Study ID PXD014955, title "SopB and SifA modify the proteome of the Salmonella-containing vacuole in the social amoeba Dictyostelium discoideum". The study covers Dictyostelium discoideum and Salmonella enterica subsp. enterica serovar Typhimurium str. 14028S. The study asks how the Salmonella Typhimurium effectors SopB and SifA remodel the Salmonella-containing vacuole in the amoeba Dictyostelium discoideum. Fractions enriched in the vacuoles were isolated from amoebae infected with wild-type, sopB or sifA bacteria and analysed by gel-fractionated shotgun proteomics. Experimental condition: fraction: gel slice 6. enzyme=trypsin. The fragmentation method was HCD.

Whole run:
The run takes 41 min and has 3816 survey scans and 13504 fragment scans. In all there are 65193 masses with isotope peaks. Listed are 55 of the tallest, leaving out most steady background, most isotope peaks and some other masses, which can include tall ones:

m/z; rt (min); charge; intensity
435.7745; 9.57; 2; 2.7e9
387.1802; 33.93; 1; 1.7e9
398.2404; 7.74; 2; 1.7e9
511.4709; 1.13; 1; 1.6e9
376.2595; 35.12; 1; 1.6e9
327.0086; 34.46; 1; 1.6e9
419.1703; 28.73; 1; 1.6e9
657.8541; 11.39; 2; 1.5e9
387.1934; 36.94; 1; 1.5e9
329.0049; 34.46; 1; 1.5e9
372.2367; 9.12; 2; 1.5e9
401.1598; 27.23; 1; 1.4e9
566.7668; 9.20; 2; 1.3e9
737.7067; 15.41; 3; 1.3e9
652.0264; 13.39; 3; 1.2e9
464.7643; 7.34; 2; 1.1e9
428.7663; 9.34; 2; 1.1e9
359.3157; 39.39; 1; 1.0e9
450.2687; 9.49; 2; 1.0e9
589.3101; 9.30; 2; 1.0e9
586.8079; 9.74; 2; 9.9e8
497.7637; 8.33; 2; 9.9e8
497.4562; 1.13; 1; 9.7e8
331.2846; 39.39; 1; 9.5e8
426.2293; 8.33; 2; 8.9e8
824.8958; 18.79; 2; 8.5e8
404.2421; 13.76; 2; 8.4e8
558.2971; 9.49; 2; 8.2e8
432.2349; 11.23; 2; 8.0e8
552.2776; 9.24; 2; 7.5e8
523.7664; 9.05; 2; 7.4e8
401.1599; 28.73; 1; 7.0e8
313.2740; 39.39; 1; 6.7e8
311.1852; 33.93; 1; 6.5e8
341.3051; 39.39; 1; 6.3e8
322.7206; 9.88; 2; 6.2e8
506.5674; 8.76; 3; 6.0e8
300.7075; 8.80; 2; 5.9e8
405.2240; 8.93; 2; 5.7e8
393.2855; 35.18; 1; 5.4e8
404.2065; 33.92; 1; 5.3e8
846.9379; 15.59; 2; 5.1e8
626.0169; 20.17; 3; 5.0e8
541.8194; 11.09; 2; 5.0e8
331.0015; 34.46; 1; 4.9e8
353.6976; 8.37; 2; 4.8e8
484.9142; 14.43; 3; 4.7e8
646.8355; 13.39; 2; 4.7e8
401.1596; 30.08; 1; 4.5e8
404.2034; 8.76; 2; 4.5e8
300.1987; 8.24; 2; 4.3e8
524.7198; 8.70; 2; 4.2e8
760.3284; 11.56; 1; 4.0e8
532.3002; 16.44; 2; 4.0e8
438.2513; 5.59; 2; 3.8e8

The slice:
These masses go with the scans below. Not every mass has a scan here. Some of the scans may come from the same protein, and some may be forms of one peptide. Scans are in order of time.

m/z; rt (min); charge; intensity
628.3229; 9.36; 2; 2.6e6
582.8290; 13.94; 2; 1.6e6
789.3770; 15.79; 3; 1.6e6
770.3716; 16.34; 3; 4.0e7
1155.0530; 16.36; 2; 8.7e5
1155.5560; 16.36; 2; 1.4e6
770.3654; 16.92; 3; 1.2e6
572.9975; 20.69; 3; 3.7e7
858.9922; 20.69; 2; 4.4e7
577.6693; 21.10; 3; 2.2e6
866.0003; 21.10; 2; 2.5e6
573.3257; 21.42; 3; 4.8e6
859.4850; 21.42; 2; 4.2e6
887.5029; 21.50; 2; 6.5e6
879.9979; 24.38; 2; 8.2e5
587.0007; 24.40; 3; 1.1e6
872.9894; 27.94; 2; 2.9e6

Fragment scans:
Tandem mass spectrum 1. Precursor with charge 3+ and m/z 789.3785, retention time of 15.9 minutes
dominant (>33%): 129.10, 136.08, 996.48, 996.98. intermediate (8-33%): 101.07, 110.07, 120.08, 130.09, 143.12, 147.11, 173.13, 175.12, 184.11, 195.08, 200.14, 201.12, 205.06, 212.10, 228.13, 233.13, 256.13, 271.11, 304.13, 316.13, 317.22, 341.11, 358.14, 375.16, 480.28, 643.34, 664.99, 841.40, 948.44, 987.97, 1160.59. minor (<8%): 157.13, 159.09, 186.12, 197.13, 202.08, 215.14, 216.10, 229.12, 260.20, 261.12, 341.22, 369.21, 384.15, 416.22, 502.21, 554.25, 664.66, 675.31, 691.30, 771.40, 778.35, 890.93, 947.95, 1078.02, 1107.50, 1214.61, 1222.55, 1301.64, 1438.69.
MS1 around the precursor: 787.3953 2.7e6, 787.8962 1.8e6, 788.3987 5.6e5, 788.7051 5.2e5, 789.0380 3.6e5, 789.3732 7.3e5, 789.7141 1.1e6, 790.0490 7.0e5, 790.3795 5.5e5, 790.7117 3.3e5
Assigned peaks:
ion	m/z
imm Q	101.07
imm H	110.07
y(1)-H2O	129.10
y(1)-NH3	130.09
imm Y	136.08
y(1)	147.11
a(2)	184.11
b(2)-NH3	195.08
b(2)	212.10
internal-PY-CO	233.13
y(2)	260.20
internal-PY	261.12
y(3)	317.22
b(3)-NH3	358.14
b(3)	375.16
y(4)	480.28
internal-PNVD(cam)A	554.25
y(5)	643.34
y(17)^3	664.66
y(17)^3 M+1	664.99
y(6)	771.40
y(14)^2	841.40
y(15)^2	890.93
y(16)^2	947.95
y(17)-NH3^2	987.97
y(17)^2	996.48
y(17)^2 M+1	996.98
y(10)	1214.61
y(11)	1301.64
Call: NPYPNVD(cam)AHSGC(cam)LLQYYGLK, probability 45%; else NPYPNVDAH(cam)SGC(cam)LLQYYGLK, probability 25%
Positional isomers that this scan does not fully resolve.
From: Citrate synthase, mitochondrial (cs, Q553V1), if the peptide is right

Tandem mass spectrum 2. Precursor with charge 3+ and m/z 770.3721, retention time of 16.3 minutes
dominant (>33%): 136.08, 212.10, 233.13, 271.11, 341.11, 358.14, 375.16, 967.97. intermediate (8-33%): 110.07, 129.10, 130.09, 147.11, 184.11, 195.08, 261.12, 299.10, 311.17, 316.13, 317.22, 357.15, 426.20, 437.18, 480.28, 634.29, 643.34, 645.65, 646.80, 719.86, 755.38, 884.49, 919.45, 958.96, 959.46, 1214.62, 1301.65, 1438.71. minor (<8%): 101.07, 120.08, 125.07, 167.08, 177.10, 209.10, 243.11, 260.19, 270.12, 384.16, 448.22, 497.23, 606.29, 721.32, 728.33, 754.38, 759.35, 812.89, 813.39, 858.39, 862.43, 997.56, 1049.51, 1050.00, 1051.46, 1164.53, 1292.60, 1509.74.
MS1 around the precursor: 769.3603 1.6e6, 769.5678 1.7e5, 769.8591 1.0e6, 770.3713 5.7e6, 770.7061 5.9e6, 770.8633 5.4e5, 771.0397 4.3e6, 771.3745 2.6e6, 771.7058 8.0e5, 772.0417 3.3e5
Assigned peaks:
ion	m/z
imm Q	101.07
imm H	110.07
y(1)-H2O	129.10
y(1)-NH3	130.09
imm Y	136.08
y(1)	147.11
a(2)	184.11
b(2)-NH3	195.08
internal-AH	209.10
b(2)	212.10
internal-PY-CO	233.13
y(2)	260.19
internal-PY	261.12
internal-PNV	311.17
y(3)	317.22
b(3)-H2O	357.15
b(3)-NH3	358.14
b(3)	375.16
internal-YYG	384.16
internal-PNVD	426.20
y(4)	480.28
internal-YYGL	497.23
internal-PNVDAH	634.29
y(5)	643.34
y(17)^3	645.65
y(12)^2	719.86
y(6)-NH3	754.38
y(13)^2	755.38
y(14)^2	812.89
y(14)^2 M+1	813.39
y(15)^2	862.43
y(7)	884.49
y(16)^2	919.45
y(17)-H2O^2	958.96
y(17)-NH3^2	959.46
y(17)^2	967.97
y(8)	997.56
y(18)^2	1049.51
y(10)	1214.62
y(11)	1301.65
y(12)	1438.71
y(13)	1509.74
Call: NPYPNVDAHSGC(cam)LLQYYGLK, probability 99%
From: Citrate synthase, mitochondrial (cs, Q553V1)

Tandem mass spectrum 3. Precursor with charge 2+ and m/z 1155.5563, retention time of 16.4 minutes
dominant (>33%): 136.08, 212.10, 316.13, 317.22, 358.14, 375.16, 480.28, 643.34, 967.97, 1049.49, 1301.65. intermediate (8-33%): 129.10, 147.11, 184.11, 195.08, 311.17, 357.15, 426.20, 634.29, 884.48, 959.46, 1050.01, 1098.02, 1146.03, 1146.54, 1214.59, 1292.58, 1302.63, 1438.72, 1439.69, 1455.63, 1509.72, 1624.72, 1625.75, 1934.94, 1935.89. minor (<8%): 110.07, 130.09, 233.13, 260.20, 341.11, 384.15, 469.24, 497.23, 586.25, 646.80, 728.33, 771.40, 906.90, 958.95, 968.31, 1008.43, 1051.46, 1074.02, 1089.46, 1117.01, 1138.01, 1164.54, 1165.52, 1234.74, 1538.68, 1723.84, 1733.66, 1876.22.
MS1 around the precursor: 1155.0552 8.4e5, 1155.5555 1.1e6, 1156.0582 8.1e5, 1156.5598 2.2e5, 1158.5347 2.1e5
Assigned peaks:
ion	m/z
imm H	110.07
y(1)-H2O	129.10
y(1)-NH3	130.09
imm Y	136.08
y(1)	147.11
a(2)	184.11
b(2)-NH3	195.08
b(2)	212.10
y(2)	260.20
internal-PNV	311.17
y(3)	317.22
b(3)-H2O	357.15
b(3)-NH3	358.14
b(3)	375.16
internal-YYG	384.15
internal-PNVD	426.20
y(4)	480.28
internal-YYGL	497.23
b(5)	586.25
internal-PNVDAH	634.29
y(5)	643.34
y(6)	771.40
y(7)	884.48
b(16)-NH3^2	906.90
y(17)-H2O^2	958.95
y(17)-NH3^2	959.46
y(17)^2	967.97
y(18)^2	1049.49
y(19)^2	1098.02
precursor-H2O^2	1146.03
precursor-NH3^2	1146.54
y(11)	1301.65
y(12)	1438.72
y(15)	1723.84
y(17)	1934.94
Call: NPYPNVDAHSGC(cam)LLQYYGLK isolated at M+1, probability 99%
From: Citrate synthase, mitochondrial (cs, Q553V1)

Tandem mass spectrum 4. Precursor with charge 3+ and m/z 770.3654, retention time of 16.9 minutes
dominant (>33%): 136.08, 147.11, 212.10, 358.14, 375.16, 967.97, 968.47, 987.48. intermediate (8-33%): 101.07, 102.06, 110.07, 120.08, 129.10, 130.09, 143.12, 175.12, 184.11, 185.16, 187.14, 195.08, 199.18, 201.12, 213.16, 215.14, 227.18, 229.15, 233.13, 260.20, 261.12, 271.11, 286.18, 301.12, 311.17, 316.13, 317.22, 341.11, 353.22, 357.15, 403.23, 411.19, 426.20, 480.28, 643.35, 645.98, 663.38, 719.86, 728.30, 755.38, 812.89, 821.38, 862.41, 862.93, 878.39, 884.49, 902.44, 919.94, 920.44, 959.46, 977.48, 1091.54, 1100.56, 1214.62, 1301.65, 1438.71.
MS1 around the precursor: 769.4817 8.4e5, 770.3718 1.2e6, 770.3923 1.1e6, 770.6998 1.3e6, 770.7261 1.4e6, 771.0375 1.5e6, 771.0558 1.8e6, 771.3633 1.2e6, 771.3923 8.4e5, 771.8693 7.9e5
The same precursor as scan 2. Shared peaks include scan 2's y(7), y(10), y(11), y(12), y(12)^2, y(13)^2, y(14)^2 and y(17)^2.
Assigned peaks:
ion	m/z
imm Q	101.07
imm H	110.07
y(1)-H2O	129.10
y(1)-NH3	130.09
imm Y	136.08
y(1)	147.11
a(2)	184.11
b(2)-NH3	195.08
internal-LL-CO	199.18
b(2)	212.10
internal-LL	227.18
internal-PY-CO	233.13
y(2)	260.20
internal-PY	261.12
internal-PNV	311.17
y(3)	317.22
b(3)-H2O	357.15
b(3)-NH3	358.14
b(3)	375.16
internal-PNVD	426.20
y(4)	480.28
y(5)	643.35
y(12)^2	719.86
y(13)^2	755.38
y(14)^2	812.89
y(7)	884.49
y(17)-NH3^2	959.46
y(17)^2	967.97
y(17)^2 M+1	968.47
y(10)	1214.62
y(11)	1301.65
y(12)	1438.71
Call: NPYPNVDAHSGC(cam)LLQYYGLK, probability 90%
From: Citrate synthase, mitochondrial (cs, Q553V1)

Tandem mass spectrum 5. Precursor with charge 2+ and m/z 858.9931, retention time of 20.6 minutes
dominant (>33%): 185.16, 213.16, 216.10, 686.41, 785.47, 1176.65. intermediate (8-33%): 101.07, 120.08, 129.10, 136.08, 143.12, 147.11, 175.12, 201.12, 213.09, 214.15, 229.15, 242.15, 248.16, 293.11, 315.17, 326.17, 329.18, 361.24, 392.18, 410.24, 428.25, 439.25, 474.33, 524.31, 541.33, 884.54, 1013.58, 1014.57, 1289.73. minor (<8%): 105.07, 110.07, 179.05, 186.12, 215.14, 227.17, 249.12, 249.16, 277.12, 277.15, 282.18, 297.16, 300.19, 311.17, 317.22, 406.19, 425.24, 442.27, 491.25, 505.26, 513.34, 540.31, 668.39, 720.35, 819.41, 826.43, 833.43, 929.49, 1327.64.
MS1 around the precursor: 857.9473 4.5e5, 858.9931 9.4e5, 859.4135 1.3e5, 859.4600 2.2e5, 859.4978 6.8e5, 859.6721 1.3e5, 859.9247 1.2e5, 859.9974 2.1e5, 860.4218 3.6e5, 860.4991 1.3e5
Assigned peaks:
ion	m/z
imm Q	101.07
y(1)-H2O	129.10
imm Y	136.08
y(1)	147.11
a(2)	185.16
internal-PD	213.09
b(2)	213.16
internal-QI-CO	214.15
internal-LT	215.14
internal-SQ	216.10
internal-IL	227.17
internal-QI	242.15
y(2)	248.16
internal-IY-CO	249.16
internal-IY	277.15
b(3)-H2O	282.18
internal-YE	293.11
internal-VSQ-H2O	297.16
b(3)	300.19
internal-SQI-H2O	311.17
internal-VSQ	315.17
internal-PDI	326.17
internal-SQI	329.18
y(3)	361.24
internal-YEV	392.18
internal-IYE	406.19
b(4)-H2O	410.24
internal-EVVP	425.24
b(4)	428.25
internal-PDIL	439.25
y(4)	474.33
internal-YEVV	491.25
internal-IYEV	505.26
a(5)	513.34
b(5)-NH3	524.31
b(5)	541.33
y(6)-H2O	668.39
y(6)	686.41
y(7)	785.47
b(7)	833.43
y(8)	884.54
y(9)	1013.58
y(10)	1176.65
y(11)	1289.73
Call: LVSQIYEVVPDILTK, probability 99%
From: Citrate synthase, mitochondrial (cs, Q553V1)

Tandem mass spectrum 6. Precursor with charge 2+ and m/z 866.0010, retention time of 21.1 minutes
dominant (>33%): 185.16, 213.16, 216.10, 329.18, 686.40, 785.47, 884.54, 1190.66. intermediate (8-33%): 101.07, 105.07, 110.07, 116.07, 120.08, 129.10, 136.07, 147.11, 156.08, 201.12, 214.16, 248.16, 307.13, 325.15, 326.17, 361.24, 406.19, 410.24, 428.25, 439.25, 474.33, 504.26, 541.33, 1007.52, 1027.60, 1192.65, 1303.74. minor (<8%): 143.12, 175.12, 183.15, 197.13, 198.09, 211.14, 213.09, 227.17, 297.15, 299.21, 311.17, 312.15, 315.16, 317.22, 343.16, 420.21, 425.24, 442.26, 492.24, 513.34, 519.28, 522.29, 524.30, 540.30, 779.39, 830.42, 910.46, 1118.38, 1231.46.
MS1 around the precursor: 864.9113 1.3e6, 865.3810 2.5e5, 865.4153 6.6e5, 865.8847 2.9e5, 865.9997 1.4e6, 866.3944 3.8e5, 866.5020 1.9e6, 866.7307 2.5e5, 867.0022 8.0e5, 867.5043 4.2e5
Relative to scan 5, the neutral mass is about 14.02 Da heavier. Recurring here: scan 5's b(5), y(1), y(2), y(3), y(4), y(6), y(7) and y(8). Moved by the same mass: that scan's y(9) to 1027.60, y(10) to 1190.66, y(11) to 1303.74.
Assigned peaks:
ion	m/z
imm Q	101.07
y(1)-H2O	129.10
imm Y	136.07
y(1)	147.11
a(2)	185.16
internal-VP	197.13
internal-SQ-H2O	198.09
internal-PD	213.09
b(2)	213.16
internal-SQ	216.10
internal-IL	227.17
y(2)	248.16
internal-VSQ-H2O	297.15
internal-YE(me)	307.13
internal-SQI-H2O	311.17
internal-VPD	312.15
internal-VSQ	315.16
internal-PDI	326.17
internal-SQI	329.18
y(3)	361.24
internal-YE(me)V	406.19
b(4)-H2O	410.24
internal-IYE(me)	420.21
internal-VPDI	425.24
b(4)	428.25
internal-E(me)VVP	439.25
y(4)	474.33
internal-SQIY	492.24
a(5)	513.34
internal-IYE(me)V	519.28
b(5)-NH3	524.30
internal-PDILT	540.30
b(5)	541.33
y(6)	686.40
y(7)	785.47
b(7)-NH3	830.42
y(8)	884.54
y(9)	1027.60
y(10)	1190.66
y(11)	1303.74
Call: LVSQIYE(me)VVPDILTK, probability 90%
From: Citrate synthase, mitochondrial (cs, Q553V1)

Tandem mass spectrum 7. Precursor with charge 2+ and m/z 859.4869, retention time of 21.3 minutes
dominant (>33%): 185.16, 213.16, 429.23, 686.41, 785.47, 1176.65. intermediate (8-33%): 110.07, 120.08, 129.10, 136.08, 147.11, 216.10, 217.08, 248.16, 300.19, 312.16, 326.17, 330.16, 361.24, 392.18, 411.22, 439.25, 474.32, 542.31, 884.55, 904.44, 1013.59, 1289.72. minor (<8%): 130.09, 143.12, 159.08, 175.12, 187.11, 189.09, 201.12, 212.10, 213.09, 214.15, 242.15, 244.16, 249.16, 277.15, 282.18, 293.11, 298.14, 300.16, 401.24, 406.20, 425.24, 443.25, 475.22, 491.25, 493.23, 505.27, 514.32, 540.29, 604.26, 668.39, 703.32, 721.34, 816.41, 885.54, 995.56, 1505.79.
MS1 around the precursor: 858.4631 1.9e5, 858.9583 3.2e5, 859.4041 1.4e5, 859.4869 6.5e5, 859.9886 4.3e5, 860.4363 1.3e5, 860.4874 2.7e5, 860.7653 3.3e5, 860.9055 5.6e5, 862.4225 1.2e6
Relative to scan 5, the neutral mass is about 0.99 Da heavier. The peaks in common include scan 5's y(3), y(4), y(6), y(7), y(8), y(9), y(10) and y(11). Shifted by that mass: that scan's b(4) to 429.23, b(5) to 542.31.
Assigned peaks:
ion	m/z
y(1)-H2O	129.10
y(1)-NH3	130.09
imm Y	136.08
y(1)	147.11
a(2)	185.16
internal-VS	187.11
internal-SQ(deam)-CO	189.09
internal-PD	213.09
b(2)	213.16
internal-SQ(deam)	217.08
y(2)	248.16
internal-IY-CO	249.16
internal-IY	277.15
b(3)-H2O	282.18
internal-YE	293.11
b(3)	300.19
internal-VPD	312.16
internal-PDI	326.17
internal-SQ(deam)I	330.16
y(3)	361.24
internal-YEV	392.18
a(4)	401.24
internal-Q(deam)IY	406.20
b(4)-H2O	411.22
internal-EVVP	425.24
b(4)	429.23
internal-PDIL	439.25
internal-DILT	443.25
y(4)	474.32
internal-YEVV	491.25
internal-SQ(deam)IY	493.23
internal-IYEV	505.27
a(5)	514.32
b(5)	542.31
y(6)	686.41
y(7)	785.47
b(7)-H2O	816.41
y(8)	884.55
y(9)	1013.59
y(10)	1176.65
y(11)	1289.72
Call: LVSQ(deam)IYEVVPDILTK, probability 99%
From: Citrate synthase, mitochondrial (cs, Q553V1)

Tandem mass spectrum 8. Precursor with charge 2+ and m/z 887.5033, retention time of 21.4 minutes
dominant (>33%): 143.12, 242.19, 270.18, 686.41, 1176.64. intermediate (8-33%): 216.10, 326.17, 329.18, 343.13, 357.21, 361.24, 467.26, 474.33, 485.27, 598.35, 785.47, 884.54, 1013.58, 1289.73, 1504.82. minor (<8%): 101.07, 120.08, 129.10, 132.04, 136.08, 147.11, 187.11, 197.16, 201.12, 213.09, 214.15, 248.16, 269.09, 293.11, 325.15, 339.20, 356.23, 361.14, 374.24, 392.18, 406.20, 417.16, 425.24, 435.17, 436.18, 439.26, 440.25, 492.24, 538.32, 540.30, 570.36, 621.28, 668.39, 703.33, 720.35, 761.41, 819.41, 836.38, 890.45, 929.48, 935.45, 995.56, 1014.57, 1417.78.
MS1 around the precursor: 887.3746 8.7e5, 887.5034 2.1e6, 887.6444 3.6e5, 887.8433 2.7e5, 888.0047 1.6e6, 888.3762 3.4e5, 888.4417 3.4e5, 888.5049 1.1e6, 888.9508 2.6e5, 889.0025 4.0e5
Compared with scan 5, this peptide measures about 57.02 Da heavier. Recurring here: scan 5's y(3), y(4), y(6), y(7), y(8), y(9), y(10) and y(11). Moved by the same mass: that scan's b(2) to 270.18, b(3) to 357.21, b(4) to 485.27, b(5) to 598.35, b(7) to 890.45.
Assigned peaks:
ion	m/z
imm Q	101.07
y(1)-H2O	129.10
imm Y	136.08
a(1)	143.12
y(1)	147.11
internal-VS	187.11
internal-PD	213.09
internal-SQ	216.10
a(2)	242.19
y(2)	248.16
b(2)	270.18
internal-YE	293.11
internal-PDI	326.17
internal-SQI	329.18
b(3)-H2O	339.20
b(3)	357.21
y(3)	361.24
internal-YEV	392.18
internal-IYE	406.20
internal-EVVP	425.24
internal-PDIL	439.26
b(4)-H2O	467.26
y(4)	474.33
b(4)	485.27
internal-SQIY	492.24
internal-PDILT	540.30
a(5)	570.36
b(5)	598.35
y(6)-H2O	668.39
y(6)	686.41
y(7)	785.47
y(8)	884.54
b(7)	890.45
y(9)-H2O	995.56
y(9)	1013.58
y(10)	1176.64
y(11)	1289.73
y(12)	1417.78
y(13)	1504.82
Call: (cam)-LVSQIYEVVPDILTK, probability 75%
From: Citrate synthase, mitochondrial (cs, Q553V1), if the peptide is right

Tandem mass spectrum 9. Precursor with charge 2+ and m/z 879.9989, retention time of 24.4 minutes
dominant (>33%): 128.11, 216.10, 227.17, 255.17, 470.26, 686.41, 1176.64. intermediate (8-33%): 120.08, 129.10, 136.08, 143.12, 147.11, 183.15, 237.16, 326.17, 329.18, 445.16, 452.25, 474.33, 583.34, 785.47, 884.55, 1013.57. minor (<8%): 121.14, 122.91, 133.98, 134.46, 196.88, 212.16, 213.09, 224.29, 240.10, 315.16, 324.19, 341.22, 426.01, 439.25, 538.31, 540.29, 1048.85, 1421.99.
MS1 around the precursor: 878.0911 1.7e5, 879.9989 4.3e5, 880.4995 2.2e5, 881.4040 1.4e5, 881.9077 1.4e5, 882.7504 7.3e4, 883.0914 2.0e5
Against scan 5, this peptide measures about 42.01 Da heavier. Shared peaks include scan 5's y(1), y(4), y(6), y(7), y(8), y(9) and y(10). Moved by the same mass: scan 5's b(2) to 255.17, b(4) to 470.26, b(5) to 583.34.
Assigned peaks:
ion	m/z
a(1)	128.11
y(1)-H2O	129.10
imm Y	136.08
y(1)	147.11
internal-PD	213.09
internal-SQ	216.10
a(2)	227.17
b(2)-H2O	237.16
b(2)	255.17
internal-VSQ	315.16
b(3)-H2O	324.19
internal-PDI	326.17
internal-SQI	329.18
internal-PDIL	439.25
b(4)-H2O	452.25
b(4)	470.26
y(4)	474.33
b(5)	583.34
y(6)	686.41
y(7)	785.47
y(8)	884.55
y(9)	1013.57
y(10)	1176.64
Call: (ac)-LVSQIYEVVPDILTK, probability 90%
From: Citrate synthase, mitochondrial (cs, Q553V1)

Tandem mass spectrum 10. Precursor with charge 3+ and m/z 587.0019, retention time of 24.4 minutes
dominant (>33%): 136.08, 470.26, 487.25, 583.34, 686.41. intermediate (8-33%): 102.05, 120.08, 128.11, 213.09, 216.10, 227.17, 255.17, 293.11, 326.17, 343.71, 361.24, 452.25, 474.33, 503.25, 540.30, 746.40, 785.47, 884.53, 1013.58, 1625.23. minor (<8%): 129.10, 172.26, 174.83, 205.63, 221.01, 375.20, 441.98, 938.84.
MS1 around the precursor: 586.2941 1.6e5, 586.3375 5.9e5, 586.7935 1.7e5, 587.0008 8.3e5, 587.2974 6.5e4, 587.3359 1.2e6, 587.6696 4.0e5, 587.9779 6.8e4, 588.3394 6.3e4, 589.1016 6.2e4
The same neutral mass as scan 9, in a different charge state and at about the same time. Shared peaks include that scan's b(2), b(4), b(5), y(4), y(6), y(7) and y(9).
Assigned peaks:
ion	m/z
imm E	102.05
a(1)	128.11
y(1)-H2O	129.10
imm Y	136.08
internal-PD	213.09
internal-SQ	216.10
a(2)	227.17
b(2)	255.17
internal-YE	293.11
internal-PDI	326.17
y(6)^2	343.71
y(3)	361.24
b(4)-H2O	452.25
b(4)	470.26
y(4)	474.33
internal-PDILT	540.30
b(5)	583.34
y(6)	686.41
b(6)	746.40
y(7)	785.47
y(9)	1013.58
Call: (ac)-LVSQIYEVVPDILTK, probability 90%
From: Citrate synthase, mitochondrial (cs, Q553V1)

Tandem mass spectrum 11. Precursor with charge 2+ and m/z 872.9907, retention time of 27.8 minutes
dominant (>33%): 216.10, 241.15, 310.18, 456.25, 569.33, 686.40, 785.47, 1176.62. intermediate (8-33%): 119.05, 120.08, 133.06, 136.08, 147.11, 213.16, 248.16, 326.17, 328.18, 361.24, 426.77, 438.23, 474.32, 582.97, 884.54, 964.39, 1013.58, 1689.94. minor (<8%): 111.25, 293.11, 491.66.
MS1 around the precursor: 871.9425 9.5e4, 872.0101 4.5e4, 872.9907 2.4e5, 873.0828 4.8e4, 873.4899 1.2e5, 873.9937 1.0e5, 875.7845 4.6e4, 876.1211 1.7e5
Relative to scan 5, this peptide measures about 28.00 Da heavier. The peaks in common include scan 5's y(2), y(3), y(4), y(6), y(7), y(8), y(9) and y(10). Moved by the same mass: that scan's b(2) to 241.15, b(3) to 328.18, b(4) to 456.25, b(5) to 569.33.
Assigned peaks:
ion	m/z
imm Y	136.08
y(1)	147.11
a(2)	213.16
internal-SQ	216.10
b(2)	241.15
y(2)	248.16
internal-YE	293.11
b(3)-H2O	310.18
internal-PDI	326.17
b(3)	328.18
y(3)	361.24
b(4)-H2O	438.23
b(4)	456.25
y(4)	474.32
b(5)	569.33
y(6)	686.40
y(7)	785.47
y(8)	884.54
y(9)	1013.58
y(10)	1176.62
Call: (fo)-LVSQIYEVVPDILTK, probability 90%
From: Citrate synthase, mitochondrial (cs, Q553V1)

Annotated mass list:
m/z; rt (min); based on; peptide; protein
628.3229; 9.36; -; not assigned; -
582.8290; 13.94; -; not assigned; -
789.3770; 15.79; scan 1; NPYPNVD(cam)AHSGC(cam)LLQYYGLK (only a guess); cs, if the peptide is right
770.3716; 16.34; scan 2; NPYPNVDAHSGC(cam)LLQYYGLK; cs
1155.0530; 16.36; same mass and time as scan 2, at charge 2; NPYPNVDAHSGC(cam)LLQYYGLK; cs
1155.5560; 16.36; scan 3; NPYPNVDAHSGC(cam)LLQYYGLK isolated at M+1; cs
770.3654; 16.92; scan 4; NPYPNVDAHSGC(cam)LLQYYGLK; cs
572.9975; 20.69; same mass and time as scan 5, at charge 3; LVSQIYEVVPDILTK; cs
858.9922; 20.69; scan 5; LVSQIYEVVPDILTK; cs
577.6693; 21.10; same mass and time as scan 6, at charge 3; LVSQIYE(me)VVPDILTK; cs
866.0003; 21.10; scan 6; LVSQIYE(me)VVPDILTK; cs
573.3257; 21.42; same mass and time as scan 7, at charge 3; LVSQ(deam)IYEVVPDILTK; cs
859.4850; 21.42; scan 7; LVSQ(deam)IYEVVPDILTK; cs
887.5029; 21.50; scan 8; (cam)-LVSQIYEVVPDILTK (uncertain); cs, if the peptide is right
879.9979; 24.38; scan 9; (ac)-LVSQIYEVVPDILTK; cs
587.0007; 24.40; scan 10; (ac)-LVSQIYEVVPDILTK; cs
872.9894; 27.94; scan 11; (fo)-LVSQIYEVVPDILTK; cs

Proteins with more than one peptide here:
- Scans 2, 3, 4, 5, 6, 7, 9, 10 and 11: 2 peptides of Citrate synthase, mitochondrial (cs, Q553V1). These scans cover residues 368-382 and 388-407 of its 460 residues. Scans 1 and 8 may belong here too.